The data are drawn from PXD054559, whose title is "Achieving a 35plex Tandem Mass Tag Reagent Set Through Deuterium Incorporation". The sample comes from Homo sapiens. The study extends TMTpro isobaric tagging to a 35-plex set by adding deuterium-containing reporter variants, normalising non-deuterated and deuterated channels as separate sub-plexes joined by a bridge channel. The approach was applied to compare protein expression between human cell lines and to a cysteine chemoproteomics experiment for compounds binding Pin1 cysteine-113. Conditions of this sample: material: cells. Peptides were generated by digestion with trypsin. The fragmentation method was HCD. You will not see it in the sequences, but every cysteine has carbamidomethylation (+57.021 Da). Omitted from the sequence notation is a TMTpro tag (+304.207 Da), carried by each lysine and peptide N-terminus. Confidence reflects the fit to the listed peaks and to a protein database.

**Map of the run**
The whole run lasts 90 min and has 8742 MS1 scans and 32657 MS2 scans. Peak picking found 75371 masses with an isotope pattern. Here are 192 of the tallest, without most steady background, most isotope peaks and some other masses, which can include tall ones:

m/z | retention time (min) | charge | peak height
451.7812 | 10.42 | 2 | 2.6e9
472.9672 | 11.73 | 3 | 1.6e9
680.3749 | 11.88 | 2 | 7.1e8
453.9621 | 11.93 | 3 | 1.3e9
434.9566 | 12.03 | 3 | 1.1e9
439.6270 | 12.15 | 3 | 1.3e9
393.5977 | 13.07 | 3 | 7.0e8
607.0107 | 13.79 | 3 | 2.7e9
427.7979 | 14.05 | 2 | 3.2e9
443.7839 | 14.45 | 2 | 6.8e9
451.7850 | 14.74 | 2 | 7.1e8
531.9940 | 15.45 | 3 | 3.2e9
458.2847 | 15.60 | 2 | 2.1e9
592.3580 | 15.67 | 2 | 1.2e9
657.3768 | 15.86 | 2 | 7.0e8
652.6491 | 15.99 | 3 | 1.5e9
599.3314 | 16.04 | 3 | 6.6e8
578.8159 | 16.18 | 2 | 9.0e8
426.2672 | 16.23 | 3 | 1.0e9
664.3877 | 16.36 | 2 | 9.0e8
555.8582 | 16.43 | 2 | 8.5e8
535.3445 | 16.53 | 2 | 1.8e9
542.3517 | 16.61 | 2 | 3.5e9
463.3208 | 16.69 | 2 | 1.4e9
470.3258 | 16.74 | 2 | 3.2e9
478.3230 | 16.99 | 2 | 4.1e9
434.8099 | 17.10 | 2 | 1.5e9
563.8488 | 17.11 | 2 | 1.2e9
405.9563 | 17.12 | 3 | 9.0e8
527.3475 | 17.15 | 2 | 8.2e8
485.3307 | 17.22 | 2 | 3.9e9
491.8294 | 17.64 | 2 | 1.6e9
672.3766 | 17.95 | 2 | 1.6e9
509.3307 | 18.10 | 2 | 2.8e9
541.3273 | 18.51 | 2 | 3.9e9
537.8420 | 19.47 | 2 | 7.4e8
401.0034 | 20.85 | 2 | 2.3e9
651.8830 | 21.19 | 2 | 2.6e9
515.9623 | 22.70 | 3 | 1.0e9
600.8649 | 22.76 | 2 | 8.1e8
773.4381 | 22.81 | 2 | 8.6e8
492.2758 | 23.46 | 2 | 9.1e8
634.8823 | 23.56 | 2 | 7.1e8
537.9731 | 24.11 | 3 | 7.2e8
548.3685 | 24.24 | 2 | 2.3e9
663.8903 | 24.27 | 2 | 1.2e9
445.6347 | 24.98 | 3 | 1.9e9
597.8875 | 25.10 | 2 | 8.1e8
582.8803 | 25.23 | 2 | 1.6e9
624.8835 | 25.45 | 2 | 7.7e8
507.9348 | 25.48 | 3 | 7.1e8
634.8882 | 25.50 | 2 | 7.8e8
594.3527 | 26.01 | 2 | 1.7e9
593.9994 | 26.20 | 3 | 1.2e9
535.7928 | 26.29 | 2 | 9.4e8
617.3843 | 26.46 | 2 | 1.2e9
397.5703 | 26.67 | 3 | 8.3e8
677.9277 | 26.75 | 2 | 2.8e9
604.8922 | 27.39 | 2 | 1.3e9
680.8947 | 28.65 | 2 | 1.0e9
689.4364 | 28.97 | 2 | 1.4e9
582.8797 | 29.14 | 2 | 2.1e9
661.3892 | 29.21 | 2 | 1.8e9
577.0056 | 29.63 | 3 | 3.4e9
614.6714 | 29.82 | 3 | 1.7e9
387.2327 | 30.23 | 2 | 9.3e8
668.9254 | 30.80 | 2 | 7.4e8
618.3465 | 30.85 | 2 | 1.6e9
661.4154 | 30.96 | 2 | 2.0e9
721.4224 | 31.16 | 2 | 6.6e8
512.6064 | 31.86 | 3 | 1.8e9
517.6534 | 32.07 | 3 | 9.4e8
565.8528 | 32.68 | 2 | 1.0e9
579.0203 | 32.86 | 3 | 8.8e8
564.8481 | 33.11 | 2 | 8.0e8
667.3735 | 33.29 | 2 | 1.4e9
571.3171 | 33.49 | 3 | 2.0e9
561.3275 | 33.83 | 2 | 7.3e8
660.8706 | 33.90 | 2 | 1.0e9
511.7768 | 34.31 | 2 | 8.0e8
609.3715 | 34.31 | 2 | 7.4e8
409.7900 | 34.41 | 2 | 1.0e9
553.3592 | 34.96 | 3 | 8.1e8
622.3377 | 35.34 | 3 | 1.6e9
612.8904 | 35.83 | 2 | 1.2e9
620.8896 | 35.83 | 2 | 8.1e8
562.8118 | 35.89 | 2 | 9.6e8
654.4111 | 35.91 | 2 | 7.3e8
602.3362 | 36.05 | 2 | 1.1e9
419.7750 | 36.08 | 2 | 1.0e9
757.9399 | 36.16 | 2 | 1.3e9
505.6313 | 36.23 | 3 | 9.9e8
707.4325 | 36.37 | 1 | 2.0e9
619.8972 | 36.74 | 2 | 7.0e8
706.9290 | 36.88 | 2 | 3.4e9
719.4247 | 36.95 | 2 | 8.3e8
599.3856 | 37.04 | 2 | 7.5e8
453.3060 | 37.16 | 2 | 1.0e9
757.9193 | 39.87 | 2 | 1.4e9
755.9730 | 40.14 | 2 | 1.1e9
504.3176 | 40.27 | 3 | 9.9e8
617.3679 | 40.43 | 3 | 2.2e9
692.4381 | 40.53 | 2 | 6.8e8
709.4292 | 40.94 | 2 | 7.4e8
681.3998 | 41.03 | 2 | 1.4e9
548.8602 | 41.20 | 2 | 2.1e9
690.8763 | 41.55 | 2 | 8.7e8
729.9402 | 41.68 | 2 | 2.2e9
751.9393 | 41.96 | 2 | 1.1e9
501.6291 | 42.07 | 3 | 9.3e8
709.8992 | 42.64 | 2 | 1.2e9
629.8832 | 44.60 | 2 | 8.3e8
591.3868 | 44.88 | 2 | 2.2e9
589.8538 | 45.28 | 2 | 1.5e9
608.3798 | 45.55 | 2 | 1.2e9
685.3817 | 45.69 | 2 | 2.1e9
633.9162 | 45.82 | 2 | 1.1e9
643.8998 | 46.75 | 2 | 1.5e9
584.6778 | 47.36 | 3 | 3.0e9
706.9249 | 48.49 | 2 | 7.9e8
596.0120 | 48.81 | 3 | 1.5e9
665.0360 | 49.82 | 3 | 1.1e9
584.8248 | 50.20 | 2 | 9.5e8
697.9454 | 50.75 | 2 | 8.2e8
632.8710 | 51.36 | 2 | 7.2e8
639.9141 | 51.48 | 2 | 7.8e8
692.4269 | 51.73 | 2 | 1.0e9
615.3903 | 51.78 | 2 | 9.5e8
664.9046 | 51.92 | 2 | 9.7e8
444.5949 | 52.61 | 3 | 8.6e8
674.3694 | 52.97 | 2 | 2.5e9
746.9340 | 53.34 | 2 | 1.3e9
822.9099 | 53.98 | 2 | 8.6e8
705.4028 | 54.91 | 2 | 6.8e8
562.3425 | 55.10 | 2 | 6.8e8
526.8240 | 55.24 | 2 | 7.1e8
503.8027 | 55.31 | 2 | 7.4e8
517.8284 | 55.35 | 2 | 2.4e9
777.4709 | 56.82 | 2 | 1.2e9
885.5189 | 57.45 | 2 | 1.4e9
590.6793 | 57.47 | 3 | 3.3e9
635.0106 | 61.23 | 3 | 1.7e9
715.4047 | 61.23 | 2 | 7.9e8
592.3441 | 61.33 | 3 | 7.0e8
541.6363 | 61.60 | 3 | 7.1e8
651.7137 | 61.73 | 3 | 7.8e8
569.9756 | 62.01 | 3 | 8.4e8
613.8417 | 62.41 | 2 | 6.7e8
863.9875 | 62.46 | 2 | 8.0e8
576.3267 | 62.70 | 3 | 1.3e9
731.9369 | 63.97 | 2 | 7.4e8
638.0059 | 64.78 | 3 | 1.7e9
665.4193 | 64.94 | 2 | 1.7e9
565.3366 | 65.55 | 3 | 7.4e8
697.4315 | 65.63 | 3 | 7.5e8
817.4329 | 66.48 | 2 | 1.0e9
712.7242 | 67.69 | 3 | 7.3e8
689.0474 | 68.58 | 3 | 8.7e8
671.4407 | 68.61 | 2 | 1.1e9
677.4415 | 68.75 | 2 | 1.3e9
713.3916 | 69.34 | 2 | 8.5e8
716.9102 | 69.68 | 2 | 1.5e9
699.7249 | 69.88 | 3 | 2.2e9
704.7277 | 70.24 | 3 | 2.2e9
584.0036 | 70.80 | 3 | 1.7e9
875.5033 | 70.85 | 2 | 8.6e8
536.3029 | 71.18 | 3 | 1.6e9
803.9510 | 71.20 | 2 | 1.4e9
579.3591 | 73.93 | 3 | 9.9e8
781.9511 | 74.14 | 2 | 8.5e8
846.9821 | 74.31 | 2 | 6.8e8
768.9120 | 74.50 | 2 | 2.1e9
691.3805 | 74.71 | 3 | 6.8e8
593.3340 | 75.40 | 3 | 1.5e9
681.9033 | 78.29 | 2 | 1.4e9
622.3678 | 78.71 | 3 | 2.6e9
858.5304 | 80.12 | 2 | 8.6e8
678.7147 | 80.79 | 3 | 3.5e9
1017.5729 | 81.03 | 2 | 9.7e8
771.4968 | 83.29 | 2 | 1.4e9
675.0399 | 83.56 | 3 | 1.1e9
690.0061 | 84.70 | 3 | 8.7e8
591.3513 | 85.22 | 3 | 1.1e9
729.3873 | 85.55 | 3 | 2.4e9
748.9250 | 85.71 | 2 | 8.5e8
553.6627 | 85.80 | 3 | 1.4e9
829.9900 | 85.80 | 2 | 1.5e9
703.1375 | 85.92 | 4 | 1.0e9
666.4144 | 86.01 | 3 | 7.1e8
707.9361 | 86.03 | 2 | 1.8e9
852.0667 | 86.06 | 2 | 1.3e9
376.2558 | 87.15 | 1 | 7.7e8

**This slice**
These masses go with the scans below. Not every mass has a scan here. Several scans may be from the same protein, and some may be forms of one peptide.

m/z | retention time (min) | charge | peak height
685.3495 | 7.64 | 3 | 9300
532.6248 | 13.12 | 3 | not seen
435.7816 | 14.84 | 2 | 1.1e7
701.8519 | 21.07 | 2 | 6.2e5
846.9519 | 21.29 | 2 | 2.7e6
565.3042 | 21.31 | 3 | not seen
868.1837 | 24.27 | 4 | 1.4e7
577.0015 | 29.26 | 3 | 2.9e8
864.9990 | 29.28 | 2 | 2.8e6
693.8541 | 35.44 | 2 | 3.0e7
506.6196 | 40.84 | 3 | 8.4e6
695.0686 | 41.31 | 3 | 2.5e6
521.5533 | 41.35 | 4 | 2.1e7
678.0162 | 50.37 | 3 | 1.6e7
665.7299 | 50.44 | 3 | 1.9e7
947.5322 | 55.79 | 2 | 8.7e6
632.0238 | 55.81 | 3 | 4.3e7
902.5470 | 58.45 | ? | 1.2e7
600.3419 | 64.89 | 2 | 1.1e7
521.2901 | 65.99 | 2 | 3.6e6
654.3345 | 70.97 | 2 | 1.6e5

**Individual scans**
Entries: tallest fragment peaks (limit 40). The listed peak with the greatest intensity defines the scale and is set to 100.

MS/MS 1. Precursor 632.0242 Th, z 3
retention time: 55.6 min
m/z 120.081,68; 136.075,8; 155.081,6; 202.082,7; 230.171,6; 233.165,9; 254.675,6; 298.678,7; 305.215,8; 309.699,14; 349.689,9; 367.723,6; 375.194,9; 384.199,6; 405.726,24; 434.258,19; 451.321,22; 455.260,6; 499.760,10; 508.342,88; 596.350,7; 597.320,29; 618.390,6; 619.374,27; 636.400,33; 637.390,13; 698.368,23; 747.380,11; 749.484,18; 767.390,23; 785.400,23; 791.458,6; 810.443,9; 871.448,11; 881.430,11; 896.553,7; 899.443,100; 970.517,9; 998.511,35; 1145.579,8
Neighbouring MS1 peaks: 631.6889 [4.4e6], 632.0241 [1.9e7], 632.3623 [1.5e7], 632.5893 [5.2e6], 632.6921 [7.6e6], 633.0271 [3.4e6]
Likeliest peptide: EYTSNVFLQGK [99%]
Assignments:
* 120.081 = Imm-F
* 136.075 = Imm-Y
* 202.082 = internal SN
* 254.675 = y2^2
* 305.215 = whole tag
* 434.258 = b1
* 451.321 = y1
* 508.342 = y2
* 597.320 = b2
* 618.390 = y3-18
* 619.374 = y3-17
* 636.400 = y3
* 698.368 = b3
* 749.484 = y4
* 767.390 = b4-18
* 785.400 = b4
* 871.448 = a5
* 881.430 = b5-18
* 896.553 = y5
* 899.443 = b5
* 970.517 = a6
* 998.511 = b6
* 1145.579 = b7

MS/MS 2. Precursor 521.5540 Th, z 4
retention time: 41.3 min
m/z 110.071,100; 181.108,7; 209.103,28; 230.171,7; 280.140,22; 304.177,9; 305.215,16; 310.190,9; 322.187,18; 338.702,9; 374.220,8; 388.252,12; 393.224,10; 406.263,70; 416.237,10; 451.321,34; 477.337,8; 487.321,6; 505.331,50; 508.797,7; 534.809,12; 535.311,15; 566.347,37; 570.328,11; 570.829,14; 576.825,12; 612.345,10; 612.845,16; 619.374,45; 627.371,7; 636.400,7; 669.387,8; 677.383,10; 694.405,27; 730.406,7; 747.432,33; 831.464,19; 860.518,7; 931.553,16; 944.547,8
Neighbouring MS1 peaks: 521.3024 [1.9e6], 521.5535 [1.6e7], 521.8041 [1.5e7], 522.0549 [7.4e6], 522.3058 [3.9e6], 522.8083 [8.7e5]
Likeliest peptide: TVNQLAHALHQDK [99%]
Assignments:
* 110.071 = Imm-H
* 181.108 = internal AH-28
* 209.103 = internal AH
* 280.140 = internal AHA
* 305.215 = whole tag
* 322.187 = internal LAH
* 338.702 = y3-18^2
* 393.224 = internal LAHA
* 406.263 = b1
* 416.237 = y4^2
* 451.321 = y1
* 477.337 = a2
* 487.321 = b2-18
* 505.331 = b2
* 534.809 = b7^2
* 535.311 = b7^2 13C
* 566.347 = y2
* 570.328 = b8^2
* 570.829 = b8^2 13C
* 576.825 = y7^2
* 612.345 = y8^2
* 619.374 = b3
* 677.383 = y3-17
* 694.405 = y3
* 730.406 = b4-17
* 747.432 = b4
* 831.464 = y4
* 860.518 = b5
* 931.553 = b6
* 944.547 = y5

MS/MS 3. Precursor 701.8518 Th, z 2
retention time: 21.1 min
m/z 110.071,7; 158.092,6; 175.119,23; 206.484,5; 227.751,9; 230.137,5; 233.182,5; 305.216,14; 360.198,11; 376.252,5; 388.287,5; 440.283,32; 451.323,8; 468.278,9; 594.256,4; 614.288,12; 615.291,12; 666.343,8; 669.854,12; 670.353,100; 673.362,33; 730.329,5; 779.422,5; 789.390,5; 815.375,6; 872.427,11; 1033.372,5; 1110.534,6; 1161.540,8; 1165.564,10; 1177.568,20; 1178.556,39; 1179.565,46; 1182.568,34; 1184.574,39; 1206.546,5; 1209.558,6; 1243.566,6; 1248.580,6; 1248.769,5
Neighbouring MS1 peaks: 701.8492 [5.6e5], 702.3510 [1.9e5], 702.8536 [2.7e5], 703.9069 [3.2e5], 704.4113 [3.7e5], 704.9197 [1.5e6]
Likeliest peptide: YM(+15.99)DLAENAR [98%]
Assignments:
* 158.092 = y1-17
* 175.119 = y1
* 305.216 = whole tag
* 360.198 = y3
* 440.283 = a1
* 468.278 = b1
* 666.343 = b3-64
* 669.854 = precursor-64^2
* 673.362 = y6
* 779.422 = b4-64

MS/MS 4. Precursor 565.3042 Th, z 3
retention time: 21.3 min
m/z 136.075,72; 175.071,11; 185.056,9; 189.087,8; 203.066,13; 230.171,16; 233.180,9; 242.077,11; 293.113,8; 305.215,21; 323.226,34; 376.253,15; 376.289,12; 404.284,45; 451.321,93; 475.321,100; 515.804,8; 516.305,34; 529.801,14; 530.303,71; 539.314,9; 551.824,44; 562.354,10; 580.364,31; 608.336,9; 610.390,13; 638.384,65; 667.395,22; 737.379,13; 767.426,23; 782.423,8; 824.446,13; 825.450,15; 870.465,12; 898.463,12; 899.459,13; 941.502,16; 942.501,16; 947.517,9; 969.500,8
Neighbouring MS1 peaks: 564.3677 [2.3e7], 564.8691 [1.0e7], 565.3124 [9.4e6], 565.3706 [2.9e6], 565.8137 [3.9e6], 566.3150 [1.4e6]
Likeliest peptide: VAYEGSDSEK at M+1 [99%]
Assignments:
* 136.075 = Imm-Y
* 175.071 = internal SD-28
* 185.056 = internal SD-18
* 203.066 = internal SD
* 293.113 = internal YE
* 305.215 = whole tag
* 376.289 = a1
* 404.284 = b1
* 451.321 = y1
* 475.321 = b2
* 562.354 = y2-18
* 580.364 = y2
* 610.390 = a3
* 638.384 = b3
* 667.395 = y3
* 767.426 = b4
* 782.423 = y4
* 824.446 = b5
* 825.450 = b5 13C

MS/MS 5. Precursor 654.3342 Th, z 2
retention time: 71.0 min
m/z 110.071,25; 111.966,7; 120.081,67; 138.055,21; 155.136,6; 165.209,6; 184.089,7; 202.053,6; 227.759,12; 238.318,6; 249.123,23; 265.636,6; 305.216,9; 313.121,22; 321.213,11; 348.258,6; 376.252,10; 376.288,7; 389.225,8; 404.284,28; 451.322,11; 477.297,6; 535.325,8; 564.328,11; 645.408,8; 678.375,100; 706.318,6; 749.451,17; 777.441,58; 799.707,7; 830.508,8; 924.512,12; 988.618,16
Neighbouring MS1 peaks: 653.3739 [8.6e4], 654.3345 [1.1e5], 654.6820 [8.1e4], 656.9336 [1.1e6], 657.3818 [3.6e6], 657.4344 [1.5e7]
Likeliest peptide: ATSNVFAM(+15.99)F [99%]
Assignments:
* 120.081 = Imm-F
* 249.123 = y2-64
* 305.216 = whole tag
* 313.121 = y2
* 348.258 = a1
* 376.252 = b1
* 477.297 = b2
* 564.328 = b3
* 678.375 = b4
* 749.451 = a5
* 777.441 = b5
* 924.512 = b6

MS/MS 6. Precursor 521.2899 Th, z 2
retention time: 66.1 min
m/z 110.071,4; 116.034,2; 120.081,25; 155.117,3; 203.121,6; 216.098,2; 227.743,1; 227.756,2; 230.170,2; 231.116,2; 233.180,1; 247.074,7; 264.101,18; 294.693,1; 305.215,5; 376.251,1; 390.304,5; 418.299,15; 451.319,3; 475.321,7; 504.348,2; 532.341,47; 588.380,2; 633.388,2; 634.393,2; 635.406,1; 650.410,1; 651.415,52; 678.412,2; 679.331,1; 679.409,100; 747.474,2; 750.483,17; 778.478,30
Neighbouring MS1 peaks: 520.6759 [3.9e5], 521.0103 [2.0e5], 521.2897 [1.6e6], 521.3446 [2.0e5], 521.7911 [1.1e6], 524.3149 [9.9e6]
Likeliest peptide: LGGFVMN [95%]
Assignments:
* 116.034 = y1-17
* 120.081 = Imm-F
* 203.121 = internal VM-28
* 231.116 = internal VM
* 247.074 = y2-17
* 264.101 = y2
* 305.215 = whole tag
* 390.304 = a1
* 418.299 = b1
* 475.321 = b2
* 504.348 = a3
* 532.341 = b3
* 651.415 = a4
* 679.409 = b4
* 750.483 = a5
* 778.478 = b5

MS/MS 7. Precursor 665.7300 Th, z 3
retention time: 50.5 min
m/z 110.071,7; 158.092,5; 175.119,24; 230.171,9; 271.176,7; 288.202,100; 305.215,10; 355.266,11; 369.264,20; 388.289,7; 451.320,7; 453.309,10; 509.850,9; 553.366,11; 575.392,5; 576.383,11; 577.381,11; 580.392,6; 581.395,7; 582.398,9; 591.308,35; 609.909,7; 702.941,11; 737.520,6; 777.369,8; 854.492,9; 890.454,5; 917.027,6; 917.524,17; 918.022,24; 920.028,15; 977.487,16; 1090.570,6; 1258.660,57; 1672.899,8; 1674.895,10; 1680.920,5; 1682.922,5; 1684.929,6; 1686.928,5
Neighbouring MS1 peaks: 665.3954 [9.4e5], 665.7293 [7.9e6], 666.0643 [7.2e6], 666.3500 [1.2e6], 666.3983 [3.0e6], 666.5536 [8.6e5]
Likeliest peptide: KPAISLADSTDLR [99%]
Assignments:
* 158.092 = y1-17
* 175.119 = y1
* 271.176 = y2-17
* 288.202 = y2
* 305.215 = whole tag
* 369.264 = b1^2
* 453.309 = b3^2
* 509.850 = b4^2
* 553.366 = b5^2
* 591.308 = y5
* 609.909 = b6^2
* 702.941 = b8^2
* 737.520 = b1
* 777.369 = y7
* 854.492 = b11^2
* 890.454 = y8
* 977.487 = y9
* 1090.570 = y10
* 1258.660 = y12

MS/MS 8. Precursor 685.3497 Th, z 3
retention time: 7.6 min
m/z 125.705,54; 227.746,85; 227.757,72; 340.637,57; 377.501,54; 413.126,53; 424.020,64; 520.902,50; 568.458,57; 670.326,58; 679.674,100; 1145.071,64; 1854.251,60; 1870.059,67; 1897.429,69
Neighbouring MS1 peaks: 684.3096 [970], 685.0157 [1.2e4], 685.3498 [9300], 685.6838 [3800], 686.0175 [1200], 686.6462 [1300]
Likeliest peptide: no peptide assigned

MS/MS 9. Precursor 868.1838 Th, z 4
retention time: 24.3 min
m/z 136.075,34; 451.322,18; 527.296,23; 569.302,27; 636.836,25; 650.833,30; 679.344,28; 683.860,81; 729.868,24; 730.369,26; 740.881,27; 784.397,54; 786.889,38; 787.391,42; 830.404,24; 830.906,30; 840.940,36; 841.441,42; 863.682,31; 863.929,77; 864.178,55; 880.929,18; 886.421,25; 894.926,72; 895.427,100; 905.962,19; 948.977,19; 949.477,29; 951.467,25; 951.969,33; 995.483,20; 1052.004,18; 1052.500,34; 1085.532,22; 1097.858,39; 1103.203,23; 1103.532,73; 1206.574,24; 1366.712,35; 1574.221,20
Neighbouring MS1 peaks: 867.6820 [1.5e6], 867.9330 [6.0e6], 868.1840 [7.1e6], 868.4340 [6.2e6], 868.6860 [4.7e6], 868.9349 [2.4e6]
Likeliest peptide: RGPNYTSGYGTNSELSNPSETESERK at M+1 [90%]
Assignments:
* 136.075 = Imm-Y
* 451.322 = y1
* 527.296 = y6^2
* 569.302 = b8^2
* 650.833 = b9^2
* 679.344 = b10^2
* 683.860 = y9^2
* 729.868 = b11^2
* 730.369 = b11^2 13C
* 740.881 = y10^2
* 784.397 = y11^2
* 786.889 = b12^2
* 787.391 = b12^2 13C
* 830.404 = b13^2
* 830.906 = b13^2 13C
* 840.940 = y12^2
* 841.441 = y12^2 13C
* 863.682 = precursor-17^4
* 863.929 = precursor-17^4 13C
* 864.178 = precursor-17^4 13C2
* 886.421 = b14-17^2
* 894.926 = b14^2
* 895.427 = b14^2 13C
* 948.977 = y14^2
* 949.477 = y14^2 13C
* 951.467 = b15^2
* 951.969 = b15^2 13C
* 1052.004 = b17^2
* 1052.500 = b17^2 13C
* 1366.712 = y9

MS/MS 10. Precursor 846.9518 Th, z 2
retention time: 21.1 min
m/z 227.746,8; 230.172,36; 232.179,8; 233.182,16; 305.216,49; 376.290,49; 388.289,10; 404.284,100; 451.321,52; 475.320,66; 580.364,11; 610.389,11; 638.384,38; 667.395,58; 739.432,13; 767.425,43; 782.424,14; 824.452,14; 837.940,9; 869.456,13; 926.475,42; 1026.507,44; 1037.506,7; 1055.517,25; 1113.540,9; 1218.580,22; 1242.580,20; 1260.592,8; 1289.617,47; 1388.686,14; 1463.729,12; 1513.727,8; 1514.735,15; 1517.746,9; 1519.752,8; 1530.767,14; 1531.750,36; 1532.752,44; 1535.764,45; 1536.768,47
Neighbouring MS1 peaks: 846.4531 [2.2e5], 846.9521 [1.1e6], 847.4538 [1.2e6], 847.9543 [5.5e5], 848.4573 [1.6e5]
Likeliest peptide: VAYEGSDSEK [99%]
Assignments:
* 305.216 = whole tag
* 376.290 = a1
* 404.284 = b1
* 451.321 = y1
* 475.320 = b2
* 580.364 = y2
* 610.389 = a3
* 638.384 = b3
* 667.395 = y3
* 739.432 = a4
* 767.425 = b4
* 782.424 = y4
* 824.452 = b5
* 837.940 = precursor-18^2
* 869.456 = y5
* 926.475 = y6
* 1026.507 = b7
* 1037.506 = y7-18
* 1055.517 = y7
* 1113.540 = b8
* 1218.580 = y8
* 1242.580 = b9
* 1289.617 = y9

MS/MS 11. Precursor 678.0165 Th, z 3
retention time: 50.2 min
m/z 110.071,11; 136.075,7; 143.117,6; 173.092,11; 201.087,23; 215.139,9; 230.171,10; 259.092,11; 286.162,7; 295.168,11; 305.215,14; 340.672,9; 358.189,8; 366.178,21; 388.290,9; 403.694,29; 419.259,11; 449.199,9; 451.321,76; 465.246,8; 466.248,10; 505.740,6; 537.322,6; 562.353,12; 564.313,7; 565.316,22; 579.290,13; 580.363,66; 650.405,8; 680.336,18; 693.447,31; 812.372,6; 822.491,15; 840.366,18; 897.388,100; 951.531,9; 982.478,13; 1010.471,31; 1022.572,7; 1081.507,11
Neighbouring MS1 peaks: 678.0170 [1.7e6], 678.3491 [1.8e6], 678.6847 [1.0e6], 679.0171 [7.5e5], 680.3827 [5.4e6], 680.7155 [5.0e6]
Likeliest peptide: NCTCGLAEELEK [99%]
Assignments:
* 173.092 = internal AE-28
* 201.087 = internal AE
* 259.092 = internal EE
* 305.215 = whole tag
* 419.259 = b1
* 451.321 = y1
* 562.353 = y2-18
* 579.290 = b2
* 580.363 = y2
* 680.336 = b3
* 693.447 = y3
* 812.372 = a4
* 822.491 = y4
* 840.366 = b4
* 897.388 = b5
* 951.531 = y5
* 982.478 = a6
* 1010.471 = b6
* 1022.572 = y6
* 1081.507 = b7

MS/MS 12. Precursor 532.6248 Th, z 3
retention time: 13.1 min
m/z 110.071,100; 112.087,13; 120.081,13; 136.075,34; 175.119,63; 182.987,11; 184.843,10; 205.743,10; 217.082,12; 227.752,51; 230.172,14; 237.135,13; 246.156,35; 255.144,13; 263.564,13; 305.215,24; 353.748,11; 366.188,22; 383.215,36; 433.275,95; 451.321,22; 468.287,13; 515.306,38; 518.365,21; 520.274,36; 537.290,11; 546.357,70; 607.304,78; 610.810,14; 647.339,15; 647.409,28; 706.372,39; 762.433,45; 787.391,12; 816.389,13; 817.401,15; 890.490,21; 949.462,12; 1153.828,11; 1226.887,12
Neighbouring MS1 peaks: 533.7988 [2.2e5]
Likeliest peptide: AGLTDQVSHHAR [99%]
Assignments:
* 110.071 = Imm-H
* 112.087 = Imm-R-17
* 175.119 = y1
* 217.082 = internal TD
* 246.156 = y2
* 305.215 = whole tag
* 366.188 = y3-17
* 383.215 = y3
* 433.275 = b2
* 518.365 = a3
* 520.274 = y4
* 546.357 = b3
* 607.304 = y5
* 610.810 = y11^2
* 647.409 = b4
* 706.372 = y6
* 762.433 = b5
* 817.401 = y7-17
* 890.490 = b6
* 949.462 = y8

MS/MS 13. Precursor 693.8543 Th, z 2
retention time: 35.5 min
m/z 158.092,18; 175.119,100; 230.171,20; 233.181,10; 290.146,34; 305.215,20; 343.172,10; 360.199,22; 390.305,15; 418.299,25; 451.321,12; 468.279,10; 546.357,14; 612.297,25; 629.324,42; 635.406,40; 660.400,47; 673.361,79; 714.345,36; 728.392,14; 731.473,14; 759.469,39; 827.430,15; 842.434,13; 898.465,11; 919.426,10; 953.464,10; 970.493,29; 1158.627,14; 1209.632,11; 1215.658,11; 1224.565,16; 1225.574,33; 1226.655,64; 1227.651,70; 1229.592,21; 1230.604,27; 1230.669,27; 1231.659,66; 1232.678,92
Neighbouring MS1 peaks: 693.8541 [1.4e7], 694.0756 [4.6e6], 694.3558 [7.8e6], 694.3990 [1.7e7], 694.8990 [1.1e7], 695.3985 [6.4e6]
Relative to scan 3, this peptide measures about 16.00 Da lighter. Shared peaks include scan 3's b1, y1, y3 and y6.
Likeliest peptide: YMDLAENAR [99%]
Assignments:
* 158.092 = y1-17
* 175.119 = y1
* 305.215 = whole tag
* 343.172 = y3-17
* 360.199 = y3
* 468.279 = b1
* 673.361 = y6
* 714.345 = b3
* 827.430 = b4
* 898.465 = b5
* 919.426 = y8

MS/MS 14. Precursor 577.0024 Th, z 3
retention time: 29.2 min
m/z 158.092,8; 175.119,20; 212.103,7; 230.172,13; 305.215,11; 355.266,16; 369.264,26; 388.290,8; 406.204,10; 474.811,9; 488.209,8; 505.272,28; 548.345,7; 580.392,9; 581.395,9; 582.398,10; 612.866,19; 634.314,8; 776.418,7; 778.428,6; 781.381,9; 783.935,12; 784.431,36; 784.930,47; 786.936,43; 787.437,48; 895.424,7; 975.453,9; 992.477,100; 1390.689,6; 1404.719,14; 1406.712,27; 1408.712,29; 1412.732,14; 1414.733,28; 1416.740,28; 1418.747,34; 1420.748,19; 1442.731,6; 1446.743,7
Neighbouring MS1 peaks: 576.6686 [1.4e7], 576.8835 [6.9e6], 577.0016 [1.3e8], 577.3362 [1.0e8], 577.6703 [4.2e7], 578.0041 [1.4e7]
Likeliest peptide: KPNFEVGSSR [99%]
Assignments:
* 158.092 = y1-17
* 175.119 = y1
* 305.215 = whole tag
* 369.264 = b1^2
* 406.204 = y4
* 474.811 = b3^2
* 488.209 = internal PNFE
* 505.272 = y5
* 548.345 = b4^2
* 612.866 = b5^2
* 634.314 = y6
* 781.381 = y7
* 895.424 = y8
* 975.453 = y9-17
* 992.477 = y9

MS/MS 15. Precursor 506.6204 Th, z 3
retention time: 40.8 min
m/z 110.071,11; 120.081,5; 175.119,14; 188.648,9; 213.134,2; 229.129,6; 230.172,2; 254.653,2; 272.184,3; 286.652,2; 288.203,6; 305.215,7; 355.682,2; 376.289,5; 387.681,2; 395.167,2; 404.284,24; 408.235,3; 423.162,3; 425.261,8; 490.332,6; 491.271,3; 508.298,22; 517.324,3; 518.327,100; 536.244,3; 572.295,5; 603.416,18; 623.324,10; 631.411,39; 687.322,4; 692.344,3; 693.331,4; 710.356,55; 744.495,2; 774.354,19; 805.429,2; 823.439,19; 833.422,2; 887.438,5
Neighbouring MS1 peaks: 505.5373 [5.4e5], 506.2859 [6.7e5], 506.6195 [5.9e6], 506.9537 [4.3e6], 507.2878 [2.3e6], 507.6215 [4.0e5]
Likeliest peptide: VNILSDM(+15.99)HLR [99%]
Assignments:
* 110.071 = Imm-H
* 175.119 = y1
* 213.134 = y3^2
* 254.653 = y4-64^2
* 286.652 = y4^2
* 288.203 = y2
* 305.215 = whole tag
* 355.682 = y6-64^2
* 376.289 = a1
* 387.681 = y6^2
* 404.284 = b1
* 408.235 = y3-17
* 425.261 = y3
* 490.332 = a2
* 508.298 = y4-64
* 518.327 = b2
* 572.295 = y4
* 603.416 = a3
* 623.324 = y5-64
* 631.411 = b3
* 687.322 = y5
* 710.356 = y6-64
* 744.495 = b4
* 774.354 = y6
* 823.439 = y7-64
* 887.438 = y7

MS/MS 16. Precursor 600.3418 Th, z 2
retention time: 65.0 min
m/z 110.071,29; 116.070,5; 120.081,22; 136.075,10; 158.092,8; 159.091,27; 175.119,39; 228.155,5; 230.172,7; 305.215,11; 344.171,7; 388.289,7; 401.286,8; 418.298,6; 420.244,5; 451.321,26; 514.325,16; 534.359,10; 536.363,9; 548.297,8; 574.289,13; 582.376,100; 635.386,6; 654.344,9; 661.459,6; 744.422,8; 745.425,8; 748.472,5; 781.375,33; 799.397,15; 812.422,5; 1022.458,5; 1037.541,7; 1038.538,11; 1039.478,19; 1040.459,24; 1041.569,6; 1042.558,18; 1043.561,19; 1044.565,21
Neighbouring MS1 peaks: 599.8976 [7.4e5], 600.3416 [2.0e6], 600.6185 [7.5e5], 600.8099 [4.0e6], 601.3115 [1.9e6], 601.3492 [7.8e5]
Likeliest peptide: MSFEILR [25%]
Assignments:
* 120.081 = Imm-F
* 158.092 = y1-17
* 175.119 = y1
* 305.215 = whole tag
* 401.286 = y3
* 781.375 = b4-18
* 799.397 = b4

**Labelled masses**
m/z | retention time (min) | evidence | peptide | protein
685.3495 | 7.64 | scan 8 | no label | -
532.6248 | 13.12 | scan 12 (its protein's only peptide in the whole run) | AGLTDQVSHHAR | ATL2 (rests on one peptide)
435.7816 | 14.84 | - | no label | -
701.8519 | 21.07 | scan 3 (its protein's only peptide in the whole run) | YM(+15.99)DLAENAR | SPECC1L (rests on one peptide)
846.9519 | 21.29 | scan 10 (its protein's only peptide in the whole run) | VAYEGSDSEK | NTHL1 (rests on one peptide)
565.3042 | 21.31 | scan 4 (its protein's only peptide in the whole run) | VAYEGSDSEK at M+1 | NTHL1 (rests on one peptide)
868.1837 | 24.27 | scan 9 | RGPNYTSGYGTNSELSNPSETESERK at M+1 | FXR1
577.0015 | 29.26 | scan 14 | KPNFEVGSSR | CIAPIN1
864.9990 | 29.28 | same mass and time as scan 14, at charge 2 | KPNFEVGSSR | CIAPIN1
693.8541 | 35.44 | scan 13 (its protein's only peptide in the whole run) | YMDLAENAR | SPECC1L (rests on one peptide)
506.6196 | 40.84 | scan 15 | VNILSDM(+15.99)HLR | FXR1
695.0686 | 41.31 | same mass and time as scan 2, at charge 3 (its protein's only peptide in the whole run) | TVNQLAHALHQDK | MFN2 (rests on one peptide)
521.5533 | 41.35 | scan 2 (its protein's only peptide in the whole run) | TVNQLAHALHQDK | MFN2 (rests on one peptide)
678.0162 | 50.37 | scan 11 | NCTCGLAEELEK | CIAPIN1
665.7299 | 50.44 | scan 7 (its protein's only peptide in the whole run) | KPAISLADSTDLR | STRIP1 (rests on one peptide)
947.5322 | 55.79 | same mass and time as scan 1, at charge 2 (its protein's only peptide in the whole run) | EYTSNVFLQGK | MGME1 (rests on one peptide)
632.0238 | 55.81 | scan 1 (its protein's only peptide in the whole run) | EYTSNVFLQGK | MGME1 (rests on one peptide)
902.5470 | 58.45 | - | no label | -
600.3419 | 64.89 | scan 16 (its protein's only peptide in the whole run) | MSFEILR (only a guess) | ESPL1, if the peptide is right (rests on one peptide)
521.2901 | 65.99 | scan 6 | LGGFVMN | SYMPK
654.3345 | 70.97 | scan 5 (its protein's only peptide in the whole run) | ATSNVFAM(+15.99)F | MYL12A (or a close relative) (rests on one peptide)

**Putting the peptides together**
- Scans 9 and 15: 2 peptides of RNA-binding protein FXR1 (FXR1, P51114). These scans cover residues 181-190 and 391-416 of its 621 residues.
- Scans 11 and 14: 2 peptides of Anamorsin (CIAPIN1, Q6FI81). These scans cover residues 163-172 and 248-259 of its 312 residues.